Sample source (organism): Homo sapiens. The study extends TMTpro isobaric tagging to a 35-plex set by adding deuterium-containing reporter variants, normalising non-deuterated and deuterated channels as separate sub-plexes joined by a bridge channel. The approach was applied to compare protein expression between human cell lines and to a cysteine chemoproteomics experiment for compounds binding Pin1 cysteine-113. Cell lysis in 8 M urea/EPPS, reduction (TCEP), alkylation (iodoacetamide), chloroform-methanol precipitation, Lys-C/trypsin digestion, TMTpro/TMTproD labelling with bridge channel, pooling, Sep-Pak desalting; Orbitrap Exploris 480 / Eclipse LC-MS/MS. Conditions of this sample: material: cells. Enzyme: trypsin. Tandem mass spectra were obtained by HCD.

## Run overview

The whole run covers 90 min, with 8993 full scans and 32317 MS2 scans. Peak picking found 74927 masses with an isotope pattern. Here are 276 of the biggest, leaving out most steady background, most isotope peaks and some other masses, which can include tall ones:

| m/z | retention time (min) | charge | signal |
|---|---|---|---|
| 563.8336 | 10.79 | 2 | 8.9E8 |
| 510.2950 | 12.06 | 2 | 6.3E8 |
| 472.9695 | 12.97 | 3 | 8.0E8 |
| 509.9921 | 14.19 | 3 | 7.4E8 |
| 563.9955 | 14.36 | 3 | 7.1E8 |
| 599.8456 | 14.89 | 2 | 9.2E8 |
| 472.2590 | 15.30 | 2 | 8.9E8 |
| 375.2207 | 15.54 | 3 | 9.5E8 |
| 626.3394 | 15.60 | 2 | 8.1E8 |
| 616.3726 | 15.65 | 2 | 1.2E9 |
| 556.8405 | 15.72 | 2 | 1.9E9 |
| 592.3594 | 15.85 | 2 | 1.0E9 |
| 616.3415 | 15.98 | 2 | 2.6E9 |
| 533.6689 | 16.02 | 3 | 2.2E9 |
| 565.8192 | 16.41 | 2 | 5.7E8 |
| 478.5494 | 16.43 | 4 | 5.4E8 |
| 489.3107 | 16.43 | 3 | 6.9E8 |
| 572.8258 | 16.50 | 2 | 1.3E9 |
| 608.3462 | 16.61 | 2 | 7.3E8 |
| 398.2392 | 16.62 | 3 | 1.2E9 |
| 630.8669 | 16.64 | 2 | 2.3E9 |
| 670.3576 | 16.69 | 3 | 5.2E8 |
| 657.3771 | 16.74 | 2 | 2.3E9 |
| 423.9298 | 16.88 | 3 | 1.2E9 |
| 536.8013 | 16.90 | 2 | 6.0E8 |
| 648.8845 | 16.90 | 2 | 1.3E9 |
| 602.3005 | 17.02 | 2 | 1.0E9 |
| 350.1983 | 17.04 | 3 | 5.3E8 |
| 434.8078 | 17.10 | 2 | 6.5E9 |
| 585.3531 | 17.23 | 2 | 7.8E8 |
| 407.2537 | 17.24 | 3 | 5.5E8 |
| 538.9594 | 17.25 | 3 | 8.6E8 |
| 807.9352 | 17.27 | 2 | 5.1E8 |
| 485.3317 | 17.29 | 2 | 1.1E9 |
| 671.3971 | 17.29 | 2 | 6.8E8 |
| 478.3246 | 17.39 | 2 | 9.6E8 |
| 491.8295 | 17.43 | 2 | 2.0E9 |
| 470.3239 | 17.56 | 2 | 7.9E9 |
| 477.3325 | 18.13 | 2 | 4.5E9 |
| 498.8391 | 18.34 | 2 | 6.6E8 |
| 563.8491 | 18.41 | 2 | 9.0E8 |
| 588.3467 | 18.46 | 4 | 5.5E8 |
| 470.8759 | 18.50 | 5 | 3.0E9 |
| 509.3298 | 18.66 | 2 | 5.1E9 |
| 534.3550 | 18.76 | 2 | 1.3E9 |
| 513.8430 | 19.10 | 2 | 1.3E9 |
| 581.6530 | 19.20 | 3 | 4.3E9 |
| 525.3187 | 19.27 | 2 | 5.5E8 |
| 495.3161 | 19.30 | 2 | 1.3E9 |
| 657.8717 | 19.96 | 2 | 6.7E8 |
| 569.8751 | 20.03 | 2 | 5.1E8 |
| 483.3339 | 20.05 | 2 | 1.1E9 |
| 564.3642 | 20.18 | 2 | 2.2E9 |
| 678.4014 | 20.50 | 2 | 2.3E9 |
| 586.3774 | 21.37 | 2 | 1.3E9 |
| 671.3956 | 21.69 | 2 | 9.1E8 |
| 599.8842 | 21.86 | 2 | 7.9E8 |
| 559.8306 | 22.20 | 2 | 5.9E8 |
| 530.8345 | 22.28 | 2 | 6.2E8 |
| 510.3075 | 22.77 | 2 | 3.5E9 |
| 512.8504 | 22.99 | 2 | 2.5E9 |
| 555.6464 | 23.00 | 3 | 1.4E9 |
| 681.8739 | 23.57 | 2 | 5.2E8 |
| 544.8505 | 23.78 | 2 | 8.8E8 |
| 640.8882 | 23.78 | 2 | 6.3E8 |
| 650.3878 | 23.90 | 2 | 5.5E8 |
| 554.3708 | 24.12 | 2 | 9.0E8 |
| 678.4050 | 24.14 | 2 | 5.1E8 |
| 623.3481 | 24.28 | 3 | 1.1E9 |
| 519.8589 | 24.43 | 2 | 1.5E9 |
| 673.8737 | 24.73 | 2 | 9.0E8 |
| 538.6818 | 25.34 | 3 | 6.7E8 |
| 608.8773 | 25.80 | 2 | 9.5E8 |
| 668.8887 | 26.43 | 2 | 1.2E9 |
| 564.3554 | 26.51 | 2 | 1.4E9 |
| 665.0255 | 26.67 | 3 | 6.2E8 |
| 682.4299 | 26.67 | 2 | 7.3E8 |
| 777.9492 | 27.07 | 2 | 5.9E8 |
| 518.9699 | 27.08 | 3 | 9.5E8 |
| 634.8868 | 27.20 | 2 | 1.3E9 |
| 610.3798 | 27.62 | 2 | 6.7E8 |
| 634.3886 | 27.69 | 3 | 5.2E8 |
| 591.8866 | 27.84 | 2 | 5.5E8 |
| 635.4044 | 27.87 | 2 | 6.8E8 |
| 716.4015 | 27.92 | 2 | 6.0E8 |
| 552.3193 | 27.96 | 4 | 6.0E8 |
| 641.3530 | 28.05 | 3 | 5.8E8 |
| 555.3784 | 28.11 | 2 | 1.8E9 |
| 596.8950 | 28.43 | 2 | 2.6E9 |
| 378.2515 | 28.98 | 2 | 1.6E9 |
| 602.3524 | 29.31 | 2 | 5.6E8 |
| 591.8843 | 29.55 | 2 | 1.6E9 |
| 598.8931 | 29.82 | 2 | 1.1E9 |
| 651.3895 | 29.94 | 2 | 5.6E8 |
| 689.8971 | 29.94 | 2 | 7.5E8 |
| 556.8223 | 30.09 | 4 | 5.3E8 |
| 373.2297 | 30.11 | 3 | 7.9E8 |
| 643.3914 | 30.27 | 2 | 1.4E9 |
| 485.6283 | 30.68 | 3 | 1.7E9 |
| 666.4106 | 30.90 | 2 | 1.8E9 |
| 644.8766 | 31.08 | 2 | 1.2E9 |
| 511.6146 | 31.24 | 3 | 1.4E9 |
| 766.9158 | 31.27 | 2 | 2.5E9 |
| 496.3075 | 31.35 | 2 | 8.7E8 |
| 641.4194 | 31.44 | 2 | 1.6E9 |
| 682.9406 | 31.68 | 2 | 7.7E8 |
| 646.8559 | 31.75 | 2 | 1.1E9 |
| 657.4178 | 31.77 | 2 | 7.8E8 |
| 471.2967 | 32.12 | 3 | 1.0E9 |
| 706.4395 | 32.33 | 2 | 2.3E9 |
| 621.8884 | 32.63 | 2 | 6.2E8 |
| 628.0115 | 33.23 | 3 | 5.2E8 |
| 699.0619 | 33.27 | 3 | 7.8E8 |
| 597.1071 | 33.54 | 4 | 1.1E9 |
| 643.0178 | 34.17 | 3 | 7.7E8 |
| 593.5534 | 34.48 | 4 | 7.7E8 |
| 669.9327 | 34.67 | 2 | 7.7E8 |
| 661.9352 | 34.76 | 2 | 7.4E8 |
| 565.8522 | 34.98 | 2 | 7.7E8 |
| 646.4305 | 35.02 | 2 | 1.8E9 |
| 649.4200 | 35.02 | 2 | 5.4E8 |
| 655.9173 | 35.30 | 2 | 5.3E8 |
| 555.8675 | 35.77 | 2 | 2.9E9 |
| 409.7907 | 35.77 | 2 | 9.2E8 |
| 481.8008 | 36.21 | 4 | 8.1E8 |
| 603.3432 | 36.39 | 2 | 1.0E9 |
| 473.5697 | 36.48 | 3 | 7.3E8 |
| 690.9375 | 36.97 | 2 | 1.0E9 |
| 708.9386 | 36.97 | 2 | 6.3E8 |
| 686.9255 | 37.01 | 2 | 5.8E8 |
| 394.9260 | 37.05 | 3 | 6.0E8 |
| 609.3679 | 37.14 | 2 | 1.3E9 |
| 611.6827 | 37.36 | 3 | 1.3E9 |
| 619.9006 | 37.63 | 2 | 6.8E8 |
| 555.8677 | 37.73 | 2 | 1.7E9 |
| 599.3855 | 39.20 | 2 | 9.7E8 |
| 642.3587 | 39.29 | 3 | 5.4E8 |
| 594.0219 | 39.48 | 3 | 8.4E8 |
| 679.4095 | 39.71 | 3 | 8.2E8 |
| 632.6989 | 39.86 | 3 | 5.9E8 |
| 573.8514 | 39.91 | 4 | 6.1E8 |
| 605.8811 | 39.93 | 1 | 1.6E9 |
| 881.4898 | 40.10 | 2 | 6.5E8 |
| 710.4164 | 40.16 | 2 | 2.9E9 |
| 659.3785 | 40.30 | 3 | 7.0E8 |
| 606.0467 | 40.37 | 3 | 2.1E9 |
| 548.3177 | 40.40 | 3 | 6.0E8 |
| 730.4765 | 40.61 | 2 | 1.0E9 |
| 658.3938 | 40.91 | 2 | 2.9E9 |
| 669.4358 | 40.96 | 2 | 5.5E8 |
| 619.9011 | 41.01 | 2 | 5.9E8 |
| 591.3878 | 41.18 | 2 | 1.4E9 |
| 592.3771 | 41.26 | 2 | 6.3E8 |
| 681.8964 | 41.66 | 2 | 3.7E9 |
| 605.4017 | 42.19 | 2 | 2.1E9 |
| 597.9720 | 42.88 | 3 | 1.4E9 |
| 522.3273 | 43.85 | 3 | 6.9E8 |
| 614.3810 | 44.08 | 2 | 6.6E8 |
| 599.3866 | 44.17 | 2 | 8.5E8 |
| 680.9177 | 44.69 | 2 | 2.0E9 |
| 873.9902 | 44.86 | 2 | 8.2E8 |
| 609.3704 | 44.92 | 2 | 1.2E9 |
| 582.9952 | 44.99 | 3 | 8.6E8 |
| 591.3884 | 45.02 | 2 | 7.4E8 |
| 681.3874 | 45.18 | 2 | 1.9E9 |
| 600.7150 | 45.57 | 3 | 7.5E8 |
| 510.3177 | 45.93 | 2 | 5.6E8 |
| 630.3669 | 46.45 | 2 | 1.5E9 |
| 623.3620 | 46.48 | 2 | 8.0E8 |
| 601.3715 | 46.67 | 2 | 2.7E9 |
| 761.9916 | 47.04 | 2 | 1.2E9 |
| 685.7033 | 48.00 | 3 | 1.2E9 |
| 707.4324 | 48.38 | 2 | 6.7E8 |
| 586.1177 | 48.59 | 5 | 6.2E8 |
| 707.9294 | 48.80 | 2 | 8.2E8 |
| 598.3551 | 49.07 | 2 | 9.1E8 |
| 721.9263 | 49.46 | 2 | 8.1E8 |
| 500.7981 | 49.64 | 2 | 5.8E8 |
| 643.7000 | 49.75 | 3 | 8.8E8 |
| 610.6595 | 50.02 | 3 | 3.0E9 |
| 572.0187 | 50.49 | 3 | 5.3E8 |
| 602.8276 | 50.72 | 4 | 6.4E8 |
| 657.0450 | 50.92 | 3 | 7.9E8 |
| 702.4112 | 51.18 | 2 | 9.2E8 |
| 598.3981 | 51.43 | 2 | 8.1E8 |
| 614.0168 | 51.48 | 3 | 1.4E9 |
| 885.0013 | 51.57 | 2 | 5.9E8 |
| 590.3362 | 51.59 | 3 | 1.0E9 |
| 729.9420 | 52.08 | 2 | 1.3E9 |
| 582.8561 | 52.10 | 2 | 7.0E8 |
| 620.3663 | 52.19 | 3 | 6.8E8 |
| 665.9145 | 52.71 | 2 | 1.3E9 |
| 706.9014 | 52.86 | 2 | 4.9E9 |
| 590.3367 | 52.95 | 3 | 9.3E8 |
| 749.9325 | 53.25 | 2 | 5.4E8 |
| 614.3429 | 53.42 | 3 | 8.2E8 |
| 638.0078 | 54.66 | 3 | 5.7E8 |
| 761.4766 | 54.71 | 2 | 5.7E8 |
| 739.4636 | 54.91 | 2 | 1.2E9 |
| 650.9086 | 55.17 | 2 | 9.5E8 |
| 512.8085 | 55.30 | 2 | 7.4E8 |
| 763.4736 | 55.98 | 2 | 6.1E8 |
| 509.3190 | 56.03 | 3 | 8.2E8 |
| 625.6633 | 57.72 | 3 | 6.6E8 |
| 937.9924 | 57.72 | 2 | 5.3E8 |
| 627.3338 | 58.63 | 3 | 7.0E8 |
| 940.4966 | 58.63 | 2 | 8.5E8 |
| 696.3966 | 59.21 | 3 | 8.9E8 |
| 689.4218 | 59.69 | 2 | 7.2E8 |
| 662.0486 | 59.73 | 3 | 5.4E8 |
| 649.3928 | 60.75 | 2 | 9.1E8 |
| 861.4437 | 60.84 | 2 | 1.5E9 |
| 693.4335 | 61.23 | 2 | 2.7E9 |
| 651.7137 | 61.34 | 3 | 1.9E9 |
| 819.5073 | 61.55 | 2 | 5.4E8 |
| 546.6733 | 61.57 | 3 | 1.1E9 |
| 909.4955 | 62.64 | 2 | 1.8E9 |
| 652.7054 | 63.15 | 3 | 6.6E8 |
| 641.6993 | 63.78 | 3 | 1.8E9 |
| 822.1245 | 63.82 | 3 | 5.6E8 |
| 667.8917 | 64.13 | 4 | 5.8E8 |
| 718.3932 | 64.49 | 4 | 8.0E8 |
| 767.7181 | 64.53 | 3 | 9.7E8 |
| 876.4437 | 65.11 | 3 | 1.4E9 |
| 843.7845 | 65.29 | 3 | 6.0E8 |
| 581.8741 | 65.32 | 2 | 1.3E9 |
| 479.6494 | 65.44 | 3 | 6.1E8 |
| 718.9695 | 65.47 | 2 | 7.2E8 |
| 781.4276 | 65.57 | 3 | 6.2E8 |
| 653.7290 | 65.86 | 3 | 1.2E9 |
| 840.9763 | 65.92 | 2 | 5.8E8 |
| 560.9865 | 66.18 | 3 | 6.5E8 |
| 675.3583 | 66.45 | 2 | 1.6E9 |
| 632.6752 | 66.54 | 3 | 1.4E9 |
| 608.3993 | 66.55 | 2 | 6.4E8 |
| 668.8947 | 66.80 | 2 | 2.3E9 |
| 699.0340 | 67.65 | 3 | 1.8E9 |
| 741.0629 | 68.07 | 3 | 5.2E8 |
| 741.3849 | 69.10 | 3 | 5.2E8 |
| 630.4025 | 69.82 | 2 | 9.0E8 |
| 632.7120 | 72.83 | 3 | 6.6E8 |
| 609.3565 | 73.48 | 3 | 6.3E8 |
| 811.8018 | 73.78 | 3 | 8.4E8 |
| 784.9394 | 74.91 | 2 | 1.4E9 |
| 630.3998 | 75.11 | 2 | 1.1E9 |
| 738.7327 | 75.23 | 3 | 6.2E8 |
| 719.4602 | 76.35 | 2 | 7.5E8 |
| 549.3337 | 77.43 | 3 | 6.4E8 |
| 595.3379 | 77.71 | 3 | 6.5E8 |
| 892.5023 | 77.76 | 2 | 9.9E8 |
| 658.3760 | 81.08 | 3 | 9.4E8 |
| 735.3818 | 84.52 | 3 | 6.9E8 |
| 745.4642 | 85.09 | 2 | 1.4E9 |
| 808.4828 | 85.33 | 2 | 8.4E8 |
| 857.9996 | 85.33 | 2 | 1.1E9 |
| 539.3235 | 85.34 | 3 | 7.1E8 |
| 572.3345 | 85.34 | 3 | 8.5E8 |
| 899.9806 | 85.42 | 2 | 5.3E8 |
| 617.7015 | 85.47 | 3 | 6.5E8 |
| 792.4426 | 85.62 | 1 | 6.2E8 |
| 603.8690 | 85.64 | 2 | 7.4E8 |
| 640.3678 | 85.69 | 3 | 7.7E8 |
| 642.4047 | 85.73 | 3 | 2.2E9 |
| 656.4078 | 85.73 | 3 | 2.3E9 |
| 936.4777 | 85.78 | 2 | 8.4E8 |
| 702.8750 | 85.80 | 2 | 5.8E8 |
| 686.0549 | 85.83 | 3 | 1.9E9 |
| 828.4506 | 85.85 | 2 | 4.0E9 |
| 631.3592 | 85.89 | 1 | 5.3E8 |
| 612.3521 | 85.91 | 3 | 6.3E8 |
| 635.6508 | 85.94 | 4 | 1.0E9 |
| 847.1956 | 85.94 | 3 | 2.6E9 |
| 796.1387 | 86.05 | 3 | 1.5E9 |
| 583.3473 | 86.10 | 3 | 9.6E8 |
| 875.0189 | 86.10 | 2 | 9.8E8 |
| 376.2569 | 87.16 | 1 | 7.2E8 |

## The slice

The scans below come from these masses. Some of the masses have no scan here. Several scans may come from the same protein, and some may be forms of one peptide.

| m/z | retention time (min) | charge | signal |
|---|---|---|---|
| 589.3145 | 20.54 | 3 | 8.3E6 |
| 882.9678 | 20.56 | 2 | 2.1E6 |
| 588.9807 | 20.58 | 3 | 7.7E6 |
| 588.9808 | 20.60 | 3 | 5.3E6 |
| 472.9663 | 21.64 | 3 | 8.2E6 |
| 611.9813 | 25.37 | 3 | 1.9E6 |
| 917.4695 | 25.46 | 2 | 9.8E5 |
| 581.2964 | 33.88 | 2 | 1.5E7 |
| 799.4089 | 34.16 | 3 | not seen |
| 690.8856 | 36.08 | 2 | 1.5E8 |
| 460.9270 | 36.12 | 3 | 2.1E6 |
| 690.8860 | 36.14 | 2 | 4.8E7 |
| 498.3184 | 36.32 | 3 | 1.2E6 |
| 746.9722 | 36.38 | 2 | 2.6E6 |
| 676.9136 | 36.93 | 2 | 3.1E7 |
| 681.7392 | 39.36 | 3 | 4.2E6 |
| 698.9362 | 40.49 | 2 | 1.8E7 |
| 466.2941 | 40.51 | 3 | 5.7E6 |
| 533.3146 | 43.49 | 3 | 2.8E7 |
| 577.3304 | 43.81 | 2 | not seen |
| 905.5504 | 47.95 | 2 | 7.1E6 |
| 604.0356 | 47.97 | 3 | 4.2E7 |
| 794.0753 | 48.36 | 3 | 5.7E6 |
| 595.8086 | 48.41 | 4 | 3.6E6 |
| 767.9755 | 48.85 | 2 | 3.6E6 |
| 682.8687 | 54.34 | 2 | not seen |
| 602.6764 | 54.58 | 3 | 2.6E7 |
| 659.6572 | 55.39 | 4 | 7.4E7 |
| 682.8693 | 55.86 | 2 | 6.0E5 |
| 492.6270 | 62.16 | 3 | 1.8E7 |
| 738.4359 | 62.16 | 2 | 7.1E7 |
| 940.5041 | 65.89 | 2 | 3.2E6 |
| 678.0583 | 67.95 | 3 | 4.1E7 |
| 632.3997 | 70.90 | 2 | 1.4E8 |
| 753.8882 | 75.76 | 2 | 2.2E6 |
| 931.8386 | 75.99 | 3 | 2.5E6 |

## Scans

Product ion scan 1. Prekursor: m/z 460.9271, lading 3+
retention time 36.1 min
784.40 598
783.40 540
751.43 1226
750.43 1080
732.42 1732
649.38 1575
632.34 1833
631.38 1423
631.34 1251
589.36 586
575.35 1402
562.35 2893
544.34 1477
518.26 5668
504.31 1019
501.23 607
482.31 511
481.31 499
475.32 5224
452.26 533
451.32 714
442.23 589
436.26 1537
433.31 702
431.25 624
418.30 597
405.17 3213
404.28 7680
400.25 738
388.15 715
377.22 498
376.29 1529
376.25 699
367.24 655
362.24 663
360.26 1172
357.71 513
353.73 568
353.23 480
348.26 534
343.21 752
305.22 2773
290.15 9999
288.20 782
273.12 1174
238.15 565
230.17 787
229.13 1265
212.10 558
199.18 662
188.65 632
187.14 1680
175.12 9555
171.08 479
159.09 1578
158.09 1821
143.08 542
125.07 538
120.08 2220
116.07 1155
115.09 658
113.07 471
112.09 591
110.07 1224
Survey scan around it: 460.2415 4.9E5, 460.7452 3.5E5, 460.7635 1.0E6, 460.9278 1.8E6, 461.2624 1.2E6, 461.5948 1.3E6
Fragment matches:
imm R-NH3 112.09
y1-NH3 158.09
y1 175.12
y2-NH3 273.12
y2 290.15
intact tag 305.22
a1 376.29
y3-NH3 388.15
b1 404.28
y3 405.17
b2 475.32
y4-NH3 501.23
y4 518.26
b3-H2O 544.34
b3 562.35
y5 631.34
b4-H2O 631.38
b4 649.38
b5-H2O 732.42
b5 750.43
Top candidate: [TMTpro]-VASSTLLDDR, confident
Protein: General vesicular transport factor p115 (USO1, O60763)

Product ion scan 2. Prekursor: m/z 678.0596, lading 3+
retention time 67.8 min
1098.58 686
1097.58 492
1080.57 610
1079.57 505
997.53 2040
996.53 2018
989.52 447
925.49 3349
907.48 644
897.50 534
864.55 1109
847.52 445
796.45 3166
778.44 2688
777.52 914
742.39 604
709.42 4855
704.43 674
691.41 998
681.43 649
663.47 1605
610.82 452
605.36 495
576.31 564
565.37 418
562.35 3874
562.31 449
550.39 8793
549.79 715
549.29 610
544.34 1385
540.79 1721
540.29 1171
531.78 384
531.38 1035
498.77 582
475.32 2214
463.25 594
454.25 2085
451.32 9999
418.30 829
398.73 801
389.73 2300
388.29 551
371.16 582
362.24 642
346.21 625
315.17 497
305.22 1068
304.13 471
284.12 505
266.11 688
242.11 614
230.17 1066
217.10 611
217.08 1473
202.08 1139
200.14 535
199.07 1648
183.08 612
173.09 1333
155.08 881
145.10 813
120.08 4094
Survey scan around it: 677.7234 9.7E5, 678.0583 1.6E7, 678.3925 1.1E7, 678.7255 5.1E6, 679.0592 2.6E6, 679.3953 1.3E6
Fragment matches:
imm F 120.08
int(AT-CO) 145.10
int(AT-H2O) 155.08
int(AT) 173.09
int(SE-H2O) 199.07
int(SN) 202.08
int(SE) 217.08
intact tag 305.22
int(SNL) 315.17
b1 362.24
y1 451.32
b2 475.32
b3-H2O 544.34
y2 550.39
b3 562.35
y3 663.47
a4 681.43
b4-H2O 691.41
b4 709.42
y4 777.52
b5-H2O 778.44
b5 796.45
y5-NH3 847.52
y5 864.55
a6 897.50
b6-H2O 907.48
b6 925.49
b7 996.53
b7 isotope 997.53
b8-H2O 1079.57
b8-H2O isotope 1080.57
b8 1097.58
Top candidate: [TMTpro]-GLSFSEATASNLVK[TMTpro], confident
Protein: Gamma-adducin (ADD3, Q9UEY8)

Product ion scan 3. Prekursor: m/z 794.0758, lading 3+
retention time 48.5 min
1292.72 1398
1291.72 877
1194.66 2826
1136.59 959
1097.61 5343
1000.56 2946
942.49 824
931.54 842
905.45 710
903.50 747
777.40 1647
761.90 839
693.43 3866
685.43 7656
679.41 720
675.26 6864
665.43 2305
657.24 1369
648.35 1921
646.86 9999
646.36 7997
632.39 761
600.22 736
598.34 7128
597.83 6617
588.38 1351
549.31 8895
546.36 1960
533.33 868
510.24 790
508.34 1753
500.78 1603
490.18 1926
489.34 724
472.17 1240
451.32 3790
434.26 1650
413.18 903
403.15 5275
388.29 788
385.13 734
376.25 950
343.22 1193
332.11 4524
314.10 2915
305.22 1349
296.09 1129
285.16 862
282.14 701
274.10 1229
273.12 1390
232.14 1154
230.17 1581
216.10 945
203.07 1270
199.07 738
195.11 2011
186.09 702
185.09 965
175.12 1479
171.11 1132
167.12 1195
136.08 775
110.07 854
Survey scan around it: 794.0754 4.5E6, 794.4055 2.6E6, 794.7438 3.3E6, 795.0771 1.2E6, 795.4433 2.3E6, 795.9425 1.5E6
Fragment matches:
imm H 110.07
int(PP-CO) 167.12
int(PS) 185.09
int(QG) 186.09
int(PP) 195.11
b2-H2O 199.07
int(SD) 203.07
int(SQ) 216.10
int(SQG) 273.12
int(SDA) 274.10
int(PPS) 282.14
int(QGV) 285.16
intact tag 305.22
b3-H2O 314.10
b3 332.11
y3++ 343.22
b4-H2O 385.13
b4 403.15
int(PPSM) 413.18
y1 451.32
b5-H2O 472.17
b5 490.18
y6++ 500.78
int(PPPSM) 510.24
y7++ 549.31
y2 588.38
y8++ 597.83
y8++ isotope 598.34
b6-H2O 600.22
y9++ 646.36
y9++ isotope 646.86
b7-H2O 657.24
b7 675.26
y3 685.43
y5 903.50
y6 1000.56
y7 1097.61
y8 1194.66
y9 1291.72
Top candidate: [Acetyl]-SSDASQGVITTPPPPSMPHK[TMTpro], confident
Protein: Gamma-adducin (ADD3, Q9UEY8)

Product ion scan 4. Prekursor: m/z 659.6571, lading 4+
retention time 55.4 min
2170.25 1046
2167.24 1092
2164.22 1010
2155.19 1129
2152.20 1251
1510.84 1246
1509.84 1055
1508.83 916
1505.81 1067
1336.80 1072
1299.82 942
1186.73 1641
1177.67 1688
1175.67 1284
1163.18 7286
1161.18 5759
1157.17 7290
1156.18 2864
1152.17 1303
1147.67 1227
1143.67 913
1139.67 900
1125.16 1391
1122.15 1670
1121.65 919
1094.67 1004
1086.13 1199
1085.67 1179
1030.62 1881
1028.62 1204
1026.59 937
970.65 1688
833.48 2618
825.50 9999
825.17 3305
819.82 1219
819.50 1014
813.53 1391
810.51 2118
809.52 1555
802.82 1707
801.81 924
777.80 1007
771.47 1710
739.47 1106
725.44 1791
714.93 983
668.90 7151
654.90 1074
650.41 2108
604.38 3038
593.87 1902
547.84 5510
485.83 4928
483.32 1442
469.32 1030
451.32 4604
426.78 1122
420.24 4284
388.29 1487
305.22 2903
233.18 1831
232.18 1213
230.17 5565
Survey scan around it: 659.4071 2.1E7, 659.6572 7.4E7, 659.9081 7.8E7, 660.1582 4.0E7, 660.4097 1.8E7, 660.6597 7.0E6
Fragment matches:
intact tag 305.22
b1 420.24
b2++ 426.78
y1 451.32
b3++ 483.32
y3++ 485.83
b4++ 547.84
y5++ 593.87
b5++ 604.38
y6++ 650.41
b6++ 668.90
y7++ 714.93
b7++ 725.44
y11+++ 739.47
y8++ 771.47
b9++ 833.48
y3 970.65
b4 1094.67
y5 1186.73
y6 1299.82
b6 1336.80
Top candidate: [TMTpro]-DK[TMTpro]LELEITDSK[TMTpro]K[TMTpro], confident
Protein: General vesicular transport factor p115 (USO1, O60763)

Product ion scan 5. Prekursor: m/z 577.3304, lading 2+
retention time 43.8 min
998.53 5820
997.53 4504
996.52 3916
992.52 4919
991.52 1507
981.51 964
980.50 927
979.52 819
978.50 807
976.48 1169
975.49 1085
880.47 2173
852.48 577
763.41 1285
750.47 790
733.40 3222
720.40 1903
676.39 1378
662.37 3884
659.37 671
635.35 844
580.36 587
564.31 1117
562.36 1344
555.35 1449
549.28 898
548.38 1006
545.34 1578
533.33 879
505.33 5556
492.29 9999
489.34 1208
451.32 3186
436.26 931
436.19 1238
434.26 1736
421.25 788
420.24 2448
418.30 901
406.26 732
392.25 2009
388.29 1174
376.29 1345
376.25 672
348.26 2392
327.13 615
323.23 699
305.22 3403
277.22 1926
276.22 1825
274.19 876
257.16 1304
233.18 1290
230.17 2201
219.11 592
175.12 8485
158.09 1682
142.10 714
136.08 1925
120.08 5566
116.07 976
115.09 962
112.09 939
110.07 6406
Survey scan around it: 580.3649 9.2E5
Fragment matches:
imm R-NH3 112.09
imm F 120.08
y1-NH3 158.09
y1 175.12
y2-NH3 257.16
y2 274.19
intact tag 305.22
a1 406.26
y3 421.25
b1 434.26
y4 492.29
b3 662.37
y6 720.40
b4 733.40
a5 852.48
b5 880.47
Top candidate: [TMTpro]-EIDAFVR, fairly confident
Protein: Choline dehydrogenase, mitochondrial (CHDH, Q8NE62)

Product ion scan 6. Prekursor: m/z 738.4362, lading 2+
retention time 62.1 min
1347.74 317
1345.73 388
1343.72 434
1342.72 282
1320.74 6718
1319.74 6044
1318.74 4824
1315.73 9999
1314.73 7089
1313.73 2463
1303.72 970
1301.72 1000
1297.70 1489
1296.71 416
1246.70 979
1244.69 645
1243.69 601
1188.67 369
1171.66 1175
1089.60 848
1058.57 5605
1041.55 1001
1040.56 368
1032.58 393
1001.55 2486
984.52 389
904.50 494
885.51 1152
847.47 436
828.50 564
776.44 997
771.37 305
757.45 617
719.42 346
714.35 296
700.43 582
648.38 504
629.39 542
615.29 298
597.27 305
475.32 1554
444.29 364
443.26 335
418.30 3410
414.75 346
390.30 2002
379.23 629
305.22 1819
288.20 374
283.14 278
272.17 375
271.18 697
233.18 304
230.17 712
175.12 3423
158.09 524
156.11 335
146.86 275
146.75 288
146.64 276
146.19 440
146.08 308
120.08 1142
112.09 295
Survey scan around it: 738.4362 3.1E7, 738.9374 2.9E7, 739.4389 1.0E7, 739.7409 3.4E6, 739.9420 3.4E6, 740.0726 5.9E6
Fragment matches:
imm R-NH3 112.09
imm F 120.08
y1-NH3 158.09
y1 175.12
y2-NH3 271.18
int(GPGA) 283.14
y2 288.20
intact tag 305.22
a1 390.30
b1 418.30
y4 444.29
b2 475.32
b4 629.39
y6 648.38
b5 700.43
y7 719.42
b6 757.45
y8 776.44
b7 828.50
y9 847.47
b8 885.51
y10 904.50
y11-NH3 984.52
y11 1001.55
b9 1032.58
y12-NH3 1041.55
y12 1058.57
b10 1089.60
b11 1188.67
Top candidate: [TMTpro]-LGPGAGAGFGVLR, confident
Protein: PHD finger protein 23 (PHF23, Q9BUL5)

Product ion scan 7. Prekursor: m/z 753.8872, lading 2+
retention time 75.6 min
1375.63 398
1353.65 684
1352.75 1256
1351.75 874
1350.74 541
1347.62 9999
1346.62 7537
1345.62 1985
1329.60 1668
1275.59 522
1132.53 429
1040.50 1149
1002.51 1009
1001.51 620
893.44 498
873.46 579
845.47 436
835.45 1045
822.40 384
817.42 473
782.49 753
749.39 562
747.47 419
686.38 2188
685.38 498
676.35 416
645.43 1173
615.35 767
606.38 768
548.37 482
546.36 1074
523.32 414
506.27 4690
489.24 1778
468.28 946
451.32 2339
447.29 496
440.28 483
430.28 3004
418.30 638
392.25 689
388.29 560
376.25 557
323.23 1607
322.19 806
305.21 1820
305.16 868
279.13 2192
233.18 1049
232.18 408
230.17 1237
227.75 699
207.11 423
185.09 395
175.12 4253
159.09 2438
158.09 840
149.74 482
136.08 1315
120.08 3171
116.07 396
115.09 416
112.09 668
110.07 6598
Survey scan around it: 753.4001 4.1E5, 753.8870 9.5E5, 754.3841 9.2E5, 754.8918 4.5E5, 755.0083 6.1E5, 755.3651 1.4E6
Fragment matches:
imm R-NH3 112.09
imm F 120.08
imm Y 136.08
y1-NH3 158.09
imm W 159.09
y1 175.12
y2-NH3 305.16
intact tag 305.21
y2 322.19
a1 440.28
b1 468.28
y4-NH3 489.24
y4 506.27
b2 615.35
b3 686.38
b5 1001.51
Top candidate: [TMTpro]-YFAWEPSFR, confident
Protein: ATP-binding cassette sub-family C member 2 (ABCC2, Q92887)

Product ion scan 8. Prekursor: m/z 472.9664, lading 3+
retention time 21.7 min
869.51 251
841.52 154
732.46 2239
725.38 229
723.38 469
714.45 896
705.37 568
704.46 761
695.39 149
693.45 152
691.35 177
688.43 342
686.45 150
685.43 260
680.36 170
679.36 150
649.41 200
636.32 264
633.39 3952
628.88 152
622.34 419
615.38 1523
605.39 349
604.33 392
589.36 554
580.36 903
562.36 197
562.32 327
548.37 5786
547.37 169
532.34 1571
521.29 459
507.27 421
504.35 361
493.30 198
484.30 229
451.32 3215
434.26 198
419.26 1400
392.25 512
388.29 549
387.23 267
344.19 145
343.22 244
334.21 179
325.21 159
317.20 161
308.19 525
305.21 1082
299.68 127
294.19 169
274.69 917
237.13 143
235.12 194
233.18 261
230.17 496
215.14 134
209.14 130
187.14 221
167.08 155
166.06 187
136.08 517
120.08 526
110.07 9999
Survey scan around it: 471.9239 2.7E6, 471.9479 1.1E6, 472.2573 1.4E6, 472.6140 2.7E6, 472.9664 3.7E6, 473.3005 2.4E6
Fragment matches:
imm H 110.07
int(LT-CO) 187.14
int(VH-CO) 209.14
int(LT) 215.14
int(HP) 235.12
int(VH) 237.13
y2++ 274.69
intact tag 305.21
y3++ 343.22
b1 419.26
y1 451.32
a2 504.35
b2 532.34
y2 548.37
a3 605.39
b3-H2O 615.38
b3 633.39
y3 685.43
a4 704.46
b4-H2O 714.45
b4 732.46
a5 841.52
b5 869.51
Top candidate: [TMTpro]-NLTVHPK[TMTpro], confident
Protein: WD repeat-containing protein 70 (WDR70, Q9NW82)

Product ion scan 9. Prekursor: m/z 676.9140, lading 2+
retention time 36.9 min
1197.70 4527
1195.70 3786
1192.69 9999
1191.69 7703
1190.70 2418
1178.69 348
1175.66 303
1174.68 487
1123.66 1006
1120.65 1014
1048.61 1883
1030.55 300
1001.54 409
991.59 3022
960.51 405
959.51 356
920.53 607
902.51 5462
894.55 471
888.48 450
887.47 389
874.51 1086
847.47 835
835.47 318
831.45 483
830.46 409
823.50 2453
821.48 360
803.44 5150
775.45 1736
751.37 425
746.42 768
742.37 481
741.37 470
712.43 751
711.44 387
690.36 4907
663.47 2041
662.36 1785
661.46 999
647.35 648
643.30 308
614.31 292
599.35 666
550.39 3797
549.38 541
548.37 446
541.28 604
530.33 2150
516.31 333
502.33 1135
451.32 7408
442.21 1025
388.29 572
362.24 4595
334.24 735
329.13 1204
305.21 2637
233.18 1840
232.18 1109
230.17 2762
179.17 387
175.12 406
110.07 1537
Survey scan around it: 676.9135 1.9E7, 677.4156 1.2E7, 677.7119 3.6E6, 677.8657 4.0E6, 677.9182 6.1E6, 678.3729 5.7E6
Fragment matches:
intact tag 305.21
int(PAC[Carbamidomethyl]) 329.13
a1 334.24
b1 362.24
int(PAC[Carbamidomethyl]L) 442.21
y1 451.32
a3 502.33
b3 530.33
int(PAC[Carbamidomethyl]LV) 541.28
y2 550.39
a4 662.36
y3 663.47
b4 690.36
a5 775.45
b5 803.44
y4 823.50
a6 874.51
b6 902.51
y6 991.59
Top candidate: [TMTpro]-GPAC[Carbamidomethyl]LVK[TMTpro], confident
Protein: Mini-chromosome maintenance complex-binding protein (MCMBP, Q9BTE3)

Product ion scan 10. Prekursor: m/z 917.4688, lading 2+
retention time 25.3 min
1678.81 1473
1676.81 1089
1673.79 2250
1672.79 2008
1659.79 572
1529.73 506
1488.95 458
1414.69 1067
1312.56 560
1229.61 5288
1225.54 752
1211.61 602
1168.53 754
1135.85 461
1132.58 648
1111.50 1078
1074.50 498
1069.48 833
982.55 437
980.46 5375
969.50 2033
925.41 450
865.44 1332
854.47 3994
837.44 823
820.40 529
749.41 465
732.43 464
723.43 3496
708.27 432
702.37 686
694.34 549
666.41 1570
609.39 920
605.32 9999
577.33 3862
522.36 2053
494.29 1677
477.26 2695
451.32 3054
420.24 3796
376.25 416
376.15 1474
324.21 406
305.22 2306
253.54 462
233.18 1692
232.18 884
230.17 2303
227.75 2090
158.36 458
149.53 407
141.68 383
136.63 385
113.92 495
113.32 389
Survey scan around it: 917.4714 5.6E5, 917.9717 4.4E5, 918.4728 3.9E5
Fragment matches:
intact tag 305.22
int(PYD) 376.15
b1 420.24
y1 451.32
b2 477.26
y2 522.36
a3 577.33
b3 605.32
y3 609.39
y4 666.41
b4 702.37
y5 723.43
y6-NH3 837.44
y6 854.47
b5 865.44
y7 969.50
b6 980.46
b7 1111.50
b8 1168.53
y9-H2O 1211.61
b9 1225.54
y9 1229.61
y11 1414.69
Top candidate: [TMTpro]-DGQPYDMGGSAK[TMTpro], confident
Protein: ATP-dependent DNA helicase Q5 (RECQL5, O94762)

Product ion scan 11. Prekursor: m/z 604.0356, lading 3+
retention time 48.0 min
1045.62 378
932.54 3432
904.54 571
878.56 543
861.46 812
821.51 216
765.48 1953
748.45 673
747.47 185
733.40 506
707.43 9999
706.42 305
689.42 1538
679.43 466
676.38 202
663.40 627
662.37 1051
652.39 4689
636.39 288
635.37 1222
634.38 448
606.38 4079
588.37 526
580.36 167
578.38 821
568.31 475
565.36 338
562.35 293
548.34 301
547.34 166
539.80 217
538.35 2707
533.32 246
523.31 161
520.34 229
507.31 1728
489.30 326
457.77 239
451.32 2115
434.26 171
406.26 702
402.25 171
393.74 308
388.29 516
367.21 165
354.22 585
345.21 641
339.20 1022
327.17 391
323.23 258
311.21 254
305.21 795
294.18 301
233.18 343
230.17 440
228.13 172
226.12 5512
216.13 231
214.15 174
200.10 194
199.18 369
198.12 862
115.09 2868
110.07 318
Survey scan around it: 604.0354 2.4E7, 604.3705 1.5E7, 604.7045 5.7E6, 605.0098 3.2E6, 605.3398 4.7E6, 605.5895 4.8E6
Fragment matches:
intact tag 305.21
b1 406.26
y1 451.32
y4-H2O 747.47
y4-NH3 748.45
y4 765.48
y5 878.56
a6 904.54
b6 932.54
b7 1045.62
Top candidate: [TMTpro]-TVANLELSNIK[TMTpro], fairly confident
Protein: Toll-like receptor 1 (TLR1, Q15399)

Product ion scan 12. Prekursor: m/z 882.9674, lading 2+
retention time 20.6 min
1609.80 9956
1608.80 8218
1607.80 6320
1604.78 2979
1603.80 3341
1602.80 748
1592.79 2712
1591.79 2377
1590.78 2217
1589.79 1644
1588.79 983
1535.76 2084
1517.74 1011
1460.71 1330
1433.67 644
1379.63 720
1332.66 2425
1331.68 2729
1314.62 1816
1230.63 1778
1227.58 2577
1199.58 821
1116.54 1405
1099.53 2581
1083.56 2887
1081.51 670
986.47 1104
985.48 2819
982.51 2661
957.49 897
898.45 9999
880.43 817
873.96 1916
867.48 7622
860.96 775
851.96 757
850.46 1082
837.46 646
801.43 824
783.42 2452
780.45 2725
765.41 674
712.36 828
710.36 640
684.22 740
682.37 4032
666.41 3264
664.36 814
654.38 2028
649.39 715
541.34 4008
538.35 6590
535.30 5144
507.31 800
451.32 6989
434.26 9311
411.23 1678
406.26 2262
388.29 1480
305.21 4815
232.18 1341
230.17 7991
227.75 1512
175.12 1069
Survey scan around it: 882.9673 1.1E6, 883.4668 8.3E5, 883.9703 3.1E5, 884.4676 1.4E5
Fragment matches:
intact tag 305.21
a1 406.26
b1 434.26
y1 451.32
a2 507.31
b2 535.30
y2 538.35
y3-NH3 649.39
a3 654.38
b3-H2O 664.36
y3 666.41
b3 682.37
b4-H2O 765.41
y4 780.45
b4 783.42
y5-NH3 850.46
y5 867.48
parent-H2O++ 873.96
b5-H2O 880.43
b5 898.45
a6 957.49
y6 982.51
b6 985.48
b7-H2O 1081.51
y7 1083.56
b7 1099.53
a8 1199.58
b8 1227.58
y8 1230.63
b9 1314.62
y9 1331.68
Top candidate: [TMTpro]-ETFTDSNQSK[TMTpro], confident
Protein: Tyrosine-protein phosphatase non-receptor type 13 (PTPN13, Q12923)

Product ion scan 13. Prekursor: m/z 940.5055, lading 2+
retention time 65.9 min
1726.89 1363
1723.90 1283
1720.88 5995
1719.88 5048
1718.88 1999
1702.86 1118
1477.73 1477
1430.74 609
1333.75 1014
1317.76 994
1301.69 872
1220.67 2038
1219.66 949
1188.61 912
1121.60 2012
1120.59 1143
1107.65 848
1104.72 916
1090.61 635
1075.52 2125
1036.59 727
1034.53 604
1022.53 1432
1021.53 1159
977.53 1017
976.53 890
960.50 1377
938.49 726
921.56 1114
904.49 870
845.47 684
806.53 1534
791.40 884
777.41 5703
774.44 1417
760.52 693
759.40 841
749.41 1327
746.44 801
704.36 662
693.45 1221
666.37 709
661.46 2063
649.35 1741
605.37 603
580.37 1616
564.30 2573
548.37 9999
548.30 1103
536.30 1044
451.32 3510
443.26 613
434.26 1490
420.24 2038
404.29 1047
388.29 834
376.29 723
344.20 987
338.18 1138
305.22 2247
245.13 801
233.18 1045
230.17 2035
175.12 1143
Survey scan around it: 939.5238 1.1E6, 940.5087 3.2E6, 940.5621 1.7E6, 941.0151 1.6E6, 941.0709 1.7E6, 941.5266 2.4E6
Fragment matches:
y1 175.12
intact tag 305.22
y2 338.18
a1 376.29
b1 404.29
b3 605.37
y6 791.40
y7 904.49
b6 976.53
b6 isotope 977.53
Top candidate: [TMTpro]-VSNLEELPLNEYR, fairly confident
Protein: Ferroptosis suppressor protein 1 (AIFM2, Q9BRQ8)
Probably co-isolated: [TMTpro]-DGSPIADDLLEK[TMTpro] (2+), giving y1 451.32, b3 564.30, y2 580.37, y3 693.45, y4 806.53, b6 845.47, y5 921.56, b7 960.50, y6 1036.59, b8 1075.52, b9 1188.61, b10 1301.69, y9 1317.76, b11 1430.74

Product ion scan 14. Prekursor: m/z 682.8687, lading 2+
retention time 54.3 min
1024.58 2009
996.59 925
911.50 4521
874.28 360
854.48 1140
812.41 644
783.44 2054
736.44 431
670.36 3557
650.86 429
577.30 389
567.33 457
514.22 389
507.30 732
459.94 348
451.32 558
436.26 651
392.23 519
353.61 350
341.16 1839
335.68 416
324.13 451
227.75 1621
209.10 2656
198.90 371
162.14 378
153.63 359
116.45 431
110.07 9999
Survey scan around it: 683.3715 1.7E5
Fragment matches:
imm H 110.07
int(HA) 209.10
y3-NH3 324.13
y3 341.16
b1 436.26
b2 507.30
b3 670.36
b4 783.44
b5 854.48
b6 911.50
a7 996.59
b7 1024.58
Top candidate: [TMTpro]-MAYLAGLHAN, confident
Protein: Ferroptosis suppressor protein 1 (AIFM2, Q9BRQ8)

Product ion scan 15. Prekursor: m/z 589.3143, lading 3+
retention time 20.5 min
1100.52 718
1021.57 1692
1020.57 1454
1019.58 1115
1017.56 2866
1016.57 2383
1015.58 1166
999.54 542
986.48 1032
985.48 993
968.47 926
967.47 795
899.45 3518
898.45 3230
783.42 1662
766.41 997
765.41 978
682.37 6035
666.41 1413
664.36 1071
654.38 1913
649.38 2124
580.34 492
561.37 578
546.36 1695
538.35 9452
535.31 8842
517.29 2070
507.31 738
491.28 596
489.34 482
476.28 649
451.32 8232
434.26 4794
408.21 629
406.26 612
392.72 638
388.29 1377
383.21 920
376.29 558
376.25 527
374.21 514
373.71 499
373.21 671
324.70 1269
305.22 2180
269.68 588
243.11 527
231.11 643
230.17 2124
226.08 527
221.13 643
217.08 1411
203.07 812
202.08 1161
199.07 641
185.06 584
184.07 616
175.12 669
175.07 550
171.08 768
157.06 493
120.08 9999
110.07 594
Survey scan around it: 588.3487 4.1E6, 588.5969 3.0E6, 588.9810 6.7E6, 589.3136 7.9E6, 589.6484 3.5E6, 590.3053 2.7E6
Fragment matches:
imm F 120.08
int(DS-CO) 175.07
int(SN-H2O) 184.07
int(DS-H2O) 185.06
int(TD-H2O) 199.07
int(SN) 202.08
int(DS) 203.07
int(TD) 217.08
int(NQ) 243.11
y2++ 269.68
intact tag 305.22
y3-H2O++ 324.70
a1 406.26
b1 434.26
y1 451.32
a2 507.31
b2-H2O 517.29
b2 535.31
y2 538.35
y3-NH3 649.38
a3 654.38
b3-H2O 664.36
y3 666.41
b3 682.37
b4-H2O 765.41
b4-H2O isotope 766.41
b4 783.42
b5 898.45
b5 isotope 899.45
b6-H2O 967.47
b6-H2O isotope 968.47
b6 985.48
b6 isotope 986.48
Top candidate: [TMTpro]-ETFTDSNQSK[TMTpro] with an M+1 precursor, confident
Protein: Tyrosine-protein phosphatase non-receptor type 13 (PTPN13, Q12923)

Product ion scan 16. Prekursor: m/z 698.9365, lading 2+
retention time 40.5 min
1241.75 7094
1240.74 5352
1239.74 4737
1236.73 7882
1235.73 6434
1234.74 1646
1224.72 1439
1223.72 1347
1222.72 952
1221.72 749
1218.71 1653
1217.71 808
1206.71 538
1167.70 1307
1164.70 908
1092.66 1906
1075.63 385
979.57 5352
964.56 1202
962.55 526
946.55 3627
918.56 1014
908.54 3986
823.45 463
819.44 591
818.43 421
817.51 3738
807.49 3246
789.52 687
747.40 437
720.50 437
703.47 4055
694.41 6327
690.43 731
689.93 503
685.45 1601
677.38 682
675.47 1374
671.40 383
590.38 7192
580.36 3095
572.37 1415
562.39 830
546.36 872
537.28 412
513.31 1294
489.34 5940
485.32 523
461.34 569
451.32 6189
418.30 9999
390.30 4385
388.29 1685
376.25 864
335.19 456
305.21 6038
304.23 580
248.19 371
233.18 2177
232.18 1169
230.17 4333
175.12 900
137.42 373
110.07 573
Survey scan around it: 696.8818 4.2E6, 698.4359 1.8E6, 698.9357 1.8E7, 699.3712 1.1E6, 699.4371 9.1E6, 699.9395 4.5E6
Fragment matches:
intact tag 305.21
a1 390.30
b1 418.30
y1 451.32
a2 461.34
b2 489.34
b3-H2O 572.37
y2 580.36
b3 590.38
a4 675.47
y3-NH3 677.38
b4-H2O 685.45
parent-H2O++ 689.93
parent-NH3++ 690.43
y3 694.41
b4 703.47
a5 789.52
y4 807.49
b5 817.51
y5 908.54
a6 918.56
b6 946.55
y6-NH3 962.55
y6 979.57
Top candidate: [TMTpro]-LATLNEK[TMTpro], confident
Protein: Protein BRICK1 (BRK1, Q8WUW1)

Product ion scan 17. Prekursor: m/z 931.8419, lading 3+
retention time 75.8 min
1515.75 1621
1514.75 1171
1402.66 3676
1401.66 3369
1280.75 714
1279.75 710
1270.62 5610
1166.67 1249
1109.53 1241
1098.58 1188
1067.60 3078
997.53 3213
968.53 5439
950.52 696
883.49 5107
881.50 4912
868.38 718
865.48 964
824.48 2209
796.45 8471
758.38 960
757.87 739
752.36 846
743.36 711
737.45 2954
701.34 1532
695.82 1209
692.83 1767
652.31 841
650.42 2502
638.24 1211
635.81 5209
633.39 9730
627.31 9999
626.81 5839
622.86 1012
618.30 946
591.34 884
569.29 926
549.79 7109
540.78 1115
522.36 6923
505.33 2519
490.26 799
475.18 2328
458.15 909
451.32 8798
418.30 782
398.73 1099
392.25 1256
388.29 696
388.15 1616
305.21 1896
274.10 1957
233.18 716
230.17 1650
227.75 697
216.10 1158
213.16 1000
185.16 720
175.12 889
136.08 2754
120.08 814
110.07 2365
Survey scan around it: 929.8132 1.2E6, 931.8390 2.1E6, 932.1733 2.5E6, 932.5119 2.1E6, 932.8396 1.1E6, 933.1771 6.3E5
Fragment matches:
imm Y 136.08
int(LV-CO) 185.16
int(LV) 213.16
int(NT) 216.10
int(TGD) 274.10
intact tag 305.21
int(NTGD) 388.15
b1 392.25
y1 451.32
b2 505.33
y2 522.36
b3 633.39
y3 650.42
y4 737.45
b4 796.45
y5 824.48
b5-H2O 865.48
y6 881.50
b5 883.49
y7-H2O 950.52
y7 968.53
b6 997.53
y8 1067.60
b7 1098.58
y9 1166.67
b9 1270.62
y10 1279.75
y10 isotope 1280.75
b10 1401.66
b10 isotope 1402.66
b11 1514.75
b11 isotope 1515.75
Top candidate: [TMTpro]-SLQYSNTGDMILVVSGSSQAK[TMTpro], fairly confident
Protein: WD repeat-containing protein 70 (WDR70, Q9NW82)

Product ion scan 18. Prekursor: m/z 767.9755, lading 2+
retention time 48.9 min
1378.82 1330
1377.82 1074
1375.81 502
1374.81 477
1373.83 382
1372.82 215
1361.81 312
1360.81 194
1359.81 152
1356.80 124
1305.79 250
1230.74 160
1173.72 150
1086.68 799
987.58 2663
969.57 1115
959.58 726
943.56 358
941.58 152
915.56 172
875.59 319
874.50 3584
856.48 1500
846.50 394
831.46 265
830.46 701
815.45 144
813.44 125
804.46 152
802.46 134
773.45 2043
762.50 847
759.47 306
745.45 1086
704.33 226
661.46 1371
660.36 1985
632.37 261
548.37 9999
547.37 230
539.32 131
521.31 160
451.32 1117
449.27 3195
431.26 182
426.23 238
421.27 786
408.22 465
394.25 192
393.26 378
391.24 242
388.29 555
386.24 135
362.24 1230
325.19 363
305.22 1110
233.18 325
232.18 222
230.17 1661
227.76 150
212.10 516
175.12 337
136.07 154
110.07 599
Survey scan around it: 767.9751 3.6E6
Fragment matches:
int(PN) 212.10
intact tag 305.22
int(PNL) 325.19
b1 362.24
a2 421.27
int(PNLT) 426.23
b2-H2O 431.26
b2 449.27
y1 451.32
int(PNLTL) 539.32
y2 548.37
a4 632.37
b4 660.36
y3 661.46
a5 745.45
parent-NH3++ 759.47
y4 762.50
b5 773.45
a6 846.50
b6-H2O 856.48
b6 874.50
y5 875.59
a7 959.58
b7-H2O 969.57
b7 987.58
y7 1086.68
y8 1173.72
Top candidate: [TMTpro]-GSPNLTLPK[TMTpro], confident
Protein: Tyrosine-protein phosphatase non-receptor type 13 (PTPN13, Q12923)

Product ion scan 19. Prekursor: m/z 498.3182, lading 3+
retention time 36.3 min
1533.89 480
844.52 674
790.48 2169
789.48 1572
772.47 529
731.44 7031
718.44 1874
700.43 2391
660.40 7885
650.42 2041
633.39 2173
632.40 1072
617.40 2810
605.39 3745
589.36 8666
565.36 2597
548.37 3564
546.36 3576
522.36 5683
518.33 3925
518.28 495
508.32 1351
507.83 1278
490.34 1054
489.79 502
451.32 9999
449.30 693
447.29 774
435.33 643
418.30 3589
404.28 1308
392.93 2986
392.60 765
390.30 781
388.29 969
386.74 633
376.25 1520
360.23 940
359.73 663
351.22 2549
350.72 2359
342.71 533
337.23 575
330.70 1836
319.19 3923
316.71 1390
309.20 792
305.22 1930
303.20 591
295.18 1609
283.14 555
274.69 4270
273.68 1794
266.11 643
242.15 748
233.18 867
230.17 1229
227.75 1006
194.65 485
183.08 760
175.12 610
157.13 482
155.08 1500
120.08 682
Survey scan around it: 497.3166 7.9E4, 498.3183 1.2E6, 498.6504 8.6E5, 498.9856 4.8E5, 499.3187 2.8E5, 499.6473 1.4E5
Fragment matches:
y2++ 274.69
y3++ 303.20
intact tag 305.22
a1 390.30
b1 418.30
y1 451.32
b2 546.36
y2 548.37
y3 605.39
b3 617.40
b4-H2O 700.43
b4 718.44
b5 789.48
Top candidate: [TMTpro]-LQATAVGPK[TMTpro], confident
Protein: Amyloid beta precursor protein binding family B member 1 (APBB1, O00213)

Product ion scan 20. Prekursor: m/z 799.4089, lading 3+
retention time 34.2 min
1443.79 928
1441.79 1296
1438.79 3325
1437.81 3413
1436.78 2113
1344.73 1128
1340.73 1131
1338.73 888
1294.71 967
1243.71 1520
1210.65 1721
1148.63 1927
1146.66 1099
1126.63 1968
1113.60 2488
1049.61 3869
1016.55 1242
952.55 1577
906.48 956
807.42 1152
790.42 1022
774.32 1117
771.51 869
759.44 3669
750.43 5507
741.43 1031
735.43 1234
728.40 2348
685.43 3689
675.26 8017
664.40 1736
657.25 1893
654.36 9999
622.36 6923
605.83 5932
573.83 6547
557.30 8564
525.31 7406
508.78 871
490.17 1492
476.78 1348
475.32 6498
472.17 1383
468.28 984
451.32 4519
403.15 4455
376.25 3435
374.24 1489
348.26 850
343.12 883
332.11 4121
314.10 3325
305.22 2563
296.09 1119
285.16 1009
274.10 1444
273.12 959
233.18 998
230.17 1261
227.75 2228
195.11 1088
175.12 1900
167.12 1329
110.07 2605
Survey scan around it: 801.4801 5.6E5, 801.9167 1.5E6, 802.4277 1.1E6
Relative to scan 3, the neutral mass is about 16.00 Da heavier. Shared peaks include that scan's b3, b4, b5, b7, y1 and y3. Shifted by that mass, divided by the ion's charge: scan 3's y6 to 1016.55, y6++ to 508.78, y7 to 1113.60, y7++ to 557.30, y8 to 1210.65.
Fragment matches:
imm H 110.07
int(PP-CO) 167.12
int(PP) 195.11
int(SQG) 273.12
int(SDA) 274.10
int(QGV) 285.16
intact tag 305.22
b3-H2O 314.10
b3 332.11
b4 403.15
y1 451.32
b5-H2O 472.17
y6-CH4SO++ 476.78
b5 490.17
y6++ 508.78
y7-CH4SO++ 525.31
y7++ 557.30
y8-CH4SO++ 573.83
y8++ 605.83
y9-CH4SO++ 622.36
y9++ 654.36
b7-H2O 657.25
b7 675.26
y3 685.43
b8 774.32
y6-CH4SO 952.55
y6 1016.55
y7-CH4SO 1049.61
y7 1113.60
y8-CH4SO 1146.66
y8 1210.65
y9-CH4SO 1243.71
Top candidate: [Acetyl]-SSDASQGVITTPPPPSM[Oxidation]PHK[TMTpro], confident
Protein: Gamma-adducin (ADD3, Q9UEY8)

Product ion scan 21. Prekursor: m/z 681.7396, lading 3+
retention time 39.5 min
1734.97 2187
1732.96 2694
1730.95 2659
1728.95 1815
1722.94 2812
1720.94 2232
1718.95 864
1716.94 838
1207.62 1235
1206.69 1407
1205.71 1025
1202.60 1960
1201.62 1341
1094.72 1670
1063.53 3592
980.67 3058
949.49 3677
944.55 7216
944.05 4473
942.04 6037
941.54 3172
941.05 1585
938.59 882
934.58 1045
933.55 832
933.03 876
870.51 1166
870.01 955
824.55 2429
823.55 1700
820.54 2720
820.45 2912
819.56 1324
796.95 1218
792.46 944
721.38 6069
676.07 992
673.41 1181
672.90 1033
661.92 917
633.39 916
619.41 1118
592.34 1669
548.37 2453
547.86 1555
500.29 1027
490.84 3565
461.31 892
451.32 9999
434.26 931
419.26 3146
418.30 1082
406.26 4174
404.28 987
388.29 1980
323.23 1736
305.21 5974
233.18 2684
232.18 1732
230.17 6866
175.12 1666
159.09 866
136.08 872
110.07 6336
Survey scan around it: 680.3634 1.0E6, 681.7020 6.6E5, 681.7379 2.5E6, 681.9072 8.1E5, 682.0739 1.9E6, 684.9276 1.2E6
Fragment matches:
imm W 159.09
intact tag 305.21
b1 406.26
y1 451.32
y3++ 490.84
y4++ 547.86
b2 592.34
y6++ 661.92
parent-NH3+++ 676.07
b3 721.38
a4 792.46
b8++ 796.95
b4 820.45
b5 949.49
y3 980.67
b6 1063.53
y4 1094.72
Top candidate: [TMTpro]-TWEVENPK[TMTpro]K[TMTpro], confident
Protein: WD repeat-containing protein 70 (WDR70, Q9NW82)

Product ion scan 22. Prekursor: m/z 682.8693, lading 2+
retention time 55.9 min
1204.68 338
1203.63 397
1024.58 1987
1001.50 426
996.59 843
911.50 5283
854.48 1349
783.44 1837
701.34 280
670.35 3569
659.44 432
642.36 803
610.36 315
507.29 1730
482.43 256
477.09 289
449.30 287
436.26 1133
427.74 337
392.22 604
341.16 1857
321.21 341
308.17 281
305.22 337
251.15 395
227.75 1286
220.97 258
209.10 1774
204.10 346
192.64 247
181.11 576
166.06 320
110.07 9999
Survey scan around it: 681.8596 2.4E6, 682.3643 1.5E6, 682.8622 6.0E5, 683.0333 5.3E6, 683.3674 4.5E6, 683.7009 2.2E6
Same precursor as scan 14, but 2 min later. Shared peaks include that scan's b1, b2, b3, b4, b5, b6, b7 and y3.
Fragment matches:
imm H 110.07
int(HA-CO) 181.11
y2 204.10
int(HA) 209.10
int(LH) 251.15
intact tag 305.22
int(GLH) 308.17
y3 341.16
b1 436.26
b2 507.29
a3 642.36
b3 670.35
b4 783.44
b5 854.48
b6 911.50
a7 996.59
b7 1024.58
Top candidate: [TMTpro]-MAYLAGLHAN, confident
Protein: Ferroptosis suppressor protein 1 (AIFM2, Q9BRQ8)

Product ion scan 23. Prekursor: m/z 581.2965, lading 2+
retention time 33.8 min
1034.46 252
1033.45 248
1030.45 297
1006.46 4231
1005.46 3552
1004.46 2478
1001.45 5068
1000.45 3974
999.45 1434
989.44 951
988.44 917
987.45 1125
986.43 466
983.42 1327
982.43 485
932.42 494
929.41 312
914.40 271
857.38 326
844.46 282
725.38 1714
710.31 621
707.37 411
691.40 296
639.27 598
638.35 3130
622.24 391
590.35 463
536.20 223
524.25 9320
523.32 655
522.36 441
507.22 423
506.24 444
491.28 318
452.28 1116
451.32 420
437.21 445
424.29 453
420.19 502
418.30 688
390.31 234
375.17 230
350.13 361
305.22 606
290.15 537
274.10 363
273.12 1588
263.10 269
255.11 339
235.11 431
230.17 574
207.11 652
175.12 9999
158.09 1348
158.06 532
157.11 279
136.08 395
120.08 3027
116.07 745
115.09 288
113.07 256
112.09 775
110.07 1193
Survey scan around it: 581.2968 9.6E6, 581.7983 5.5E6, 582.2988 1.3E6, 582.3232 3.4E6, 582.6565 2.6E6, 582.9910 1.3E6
Fragment matches:
imm R-NH3 112.09
imm F 120.08
y1-H2O 157.11
y1-NH3 158.09
y1 175.12
int(SF-CO) 207.11
int(SF) 235.11
int(FD) 263.10
y2-NH3 273.12
int(ADS) 274.10
y2 290.15
intact tag 305.22
int(DSF) 350.13
y3-NH3 420.19
a1 424.29
y3 437.21
b1 452.28
y4-H2O 506.24
y4-NH3 507.22
b2 523.32
y4 524.25
y5-NH3 622.24
b3 638.35
y5 639.27
b4-H2O 707.37
y6 710.31
b4 725.38
Top candidate: [TMTpro]-FADSFDR, confident
Protein: Calnexin (CANX, P27824)

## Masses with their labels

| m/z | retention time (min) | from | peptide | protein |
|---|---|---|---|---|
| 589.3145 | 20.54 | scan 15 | [TMTpro]-ETFTDSNQSK[TMTpro] with an M+1 precursor | PTPN13 |
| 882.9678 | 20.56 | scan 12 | [TMTpro]-ETFTDSNQSK[TMTpro] | PTPN13 |
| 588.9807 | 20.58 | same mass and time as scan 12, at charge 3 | [TMTpro]-ETFTDSNQSK[TMTpro] | PTPN13 |
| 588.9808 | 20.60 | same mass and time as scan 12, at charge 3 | [TMTpro]-ETFTDSNQSK[TMTpro] | PTPN13 |
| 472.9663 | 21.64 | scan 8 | [TMTpro]-NLTVHPK[TMTpro] | WDR70 |
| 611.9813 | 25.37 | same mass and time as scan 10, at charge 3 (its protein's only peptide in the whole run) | [TMTpro]-DGQPYDMGGSAK[TMTpro] | RECQL5 (rests on one peptide) |
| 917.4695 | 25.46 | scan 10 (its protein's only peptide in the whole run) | [TMTpro]-DGQPYDMGGSAK[TMTpro] | RECQL5 (rests on one peptide) |
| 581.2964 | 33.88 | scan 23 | [TMTpro]-FADSFDR | CANX |
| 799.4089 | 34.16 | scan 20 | [Acetyl]-SSDASQGVITTPPPPSM[Oxidation]PHK[TMTpro] | ADD3 |
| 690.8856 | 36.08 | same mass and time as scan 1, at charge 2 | [TMTpro]-VASSTLLDDR | USO1 |
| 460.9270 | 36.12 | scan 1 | [TMTpro]-VASSTLLDDR | USO1 |
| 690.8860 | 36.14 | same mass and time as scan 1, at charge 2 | [TMTpro]-VASSTLLDDR | USO1 |
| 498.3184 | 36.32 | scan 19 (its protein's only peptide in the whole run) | [TMTpro]-LQATAVGPK[TMTpro] | APBB1 (rests on one peptide) |
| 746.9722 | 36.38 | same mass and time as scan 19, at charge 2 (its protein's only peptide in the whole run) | [TMTpro]-LQATAVGPK[TMTpro] | APBB1 (rests on one peptide) |
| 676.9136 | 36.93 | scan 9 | [TMTpro]-GPAC[Carbamidomethyl]LVK[TMTpro] | MCMBP |
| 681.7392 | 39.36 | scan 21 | [TMTpro]-TWEVENPK[TMTpro]K[TMTpro] | WDR70 |
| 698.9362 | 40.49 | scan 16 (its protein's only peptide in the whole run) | [TMTpro]-LATLNEK[TMTpro] | BRK1 (rests on one peptide) |
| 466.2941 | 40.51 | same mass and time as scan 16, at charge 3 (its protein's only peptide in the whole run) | [TMTpro]-LATLNEK[TMTpro] | BRK1 (rests on one peptide) |
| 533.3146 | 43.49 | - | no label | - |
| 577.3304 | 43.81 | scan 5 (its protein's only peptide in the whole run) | [TMTpro]-EIDAFVR | CHDH (rests on one peptide) |
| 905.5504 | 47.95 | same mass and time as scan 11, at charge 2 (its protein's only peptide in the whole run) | [TMTpro]-TVANLELSNIK[TMTpro] | TLR1 (rests on one peptide) |
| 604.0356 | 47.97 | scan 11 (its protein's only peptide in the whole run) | [TMTpro]-TVANLELSNIK[TMTpro] | TLR1 (rests on one peptide) |
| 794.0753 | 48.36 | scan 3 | [Acetyl]-SSDASQGVITTPPPPSMPHK[TMTpro] | ADD3 |
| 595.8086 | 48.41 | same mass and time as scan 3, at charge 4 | [Acetyl]-SSDASQGVITTPPPPSMPHK[TMTpro] | ADD3 |
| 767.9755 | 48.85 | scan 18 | [TMTpro]-GSPNLTLPK[TMTpro] | PTPN13 |
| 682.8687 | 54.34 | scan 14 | [TMTpro]-MAYLAGLHAN | AIFM2 |
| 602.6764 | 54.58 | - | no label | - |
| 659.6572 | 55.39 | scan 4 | [TMTpro]-DK[TMTpro]LELEITDSK[TMTpro]K[TMTpro] | USO1 |
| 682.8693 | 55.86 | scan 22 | [TMTpro]-MAYLAGLHAN | AIFM2 |
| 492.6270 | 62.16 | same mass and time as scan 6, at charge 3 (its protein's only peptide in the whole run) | [TMTpro]-LGPGAGAGFGVLR | PHF23 (rests on one peptide) |
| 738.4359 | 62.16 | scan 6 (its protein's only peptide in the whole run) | [TMTpro]-LGPGAGAGFGVLR | PHF23 (rests on one peptide) |
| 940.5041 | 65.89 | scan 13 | [TMTpro]-VSNLEELPLNEYR | AIFM2 |
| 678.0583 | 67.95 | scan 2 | [TMTpro]-GLSFSEATASNLVK[TMTpro] | ADD3 |
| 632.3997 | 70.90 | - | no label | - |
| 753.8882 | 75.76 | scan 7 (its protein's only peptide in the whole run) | [TMTpro]-YFAWEPSFR | ABCC2 (rests on one peptide) |
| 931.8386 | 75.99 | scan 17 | [TMTpro]-SLQYSNTGDMILVVSGSSQAK[TMTpro] | WDR70 |

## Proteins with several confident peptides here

- Scans 1 and 4: 2 peptides of General vesicular transport factor p115 (USO1, O60763). These scans cover residues 30-39 and 893-904 of its 962 residues.
- Scans 2, 3 and 20: 2 peptides of Gamma-adducin (ADD3, Q9UEY8). These scans cover residues 2-21 and 178-191 of its 706 residues.
- Scans 8, 17 and 21: 3 peptides of WD repeat-containing protein 70 (WDR70, Q9NW82). These scans cover residues 234-254, 310-318 and 362-368 of its 654 residues.
- Scans 12, 15 and 18: 2 peptides of Tyrosine-protein phosphatase non-receptor type 13 (PTPN13, Q12923). These scans cover residues 1294-1303 and 2031-2039 of its 2485 residues.
- Scans 13, 14 and 22: 2 peptides of Ferroptosis suppressor protein 1 (AIFM2, Q9BRQ8). These scans cover residues 209-221 and 294-303 of its 373 residues.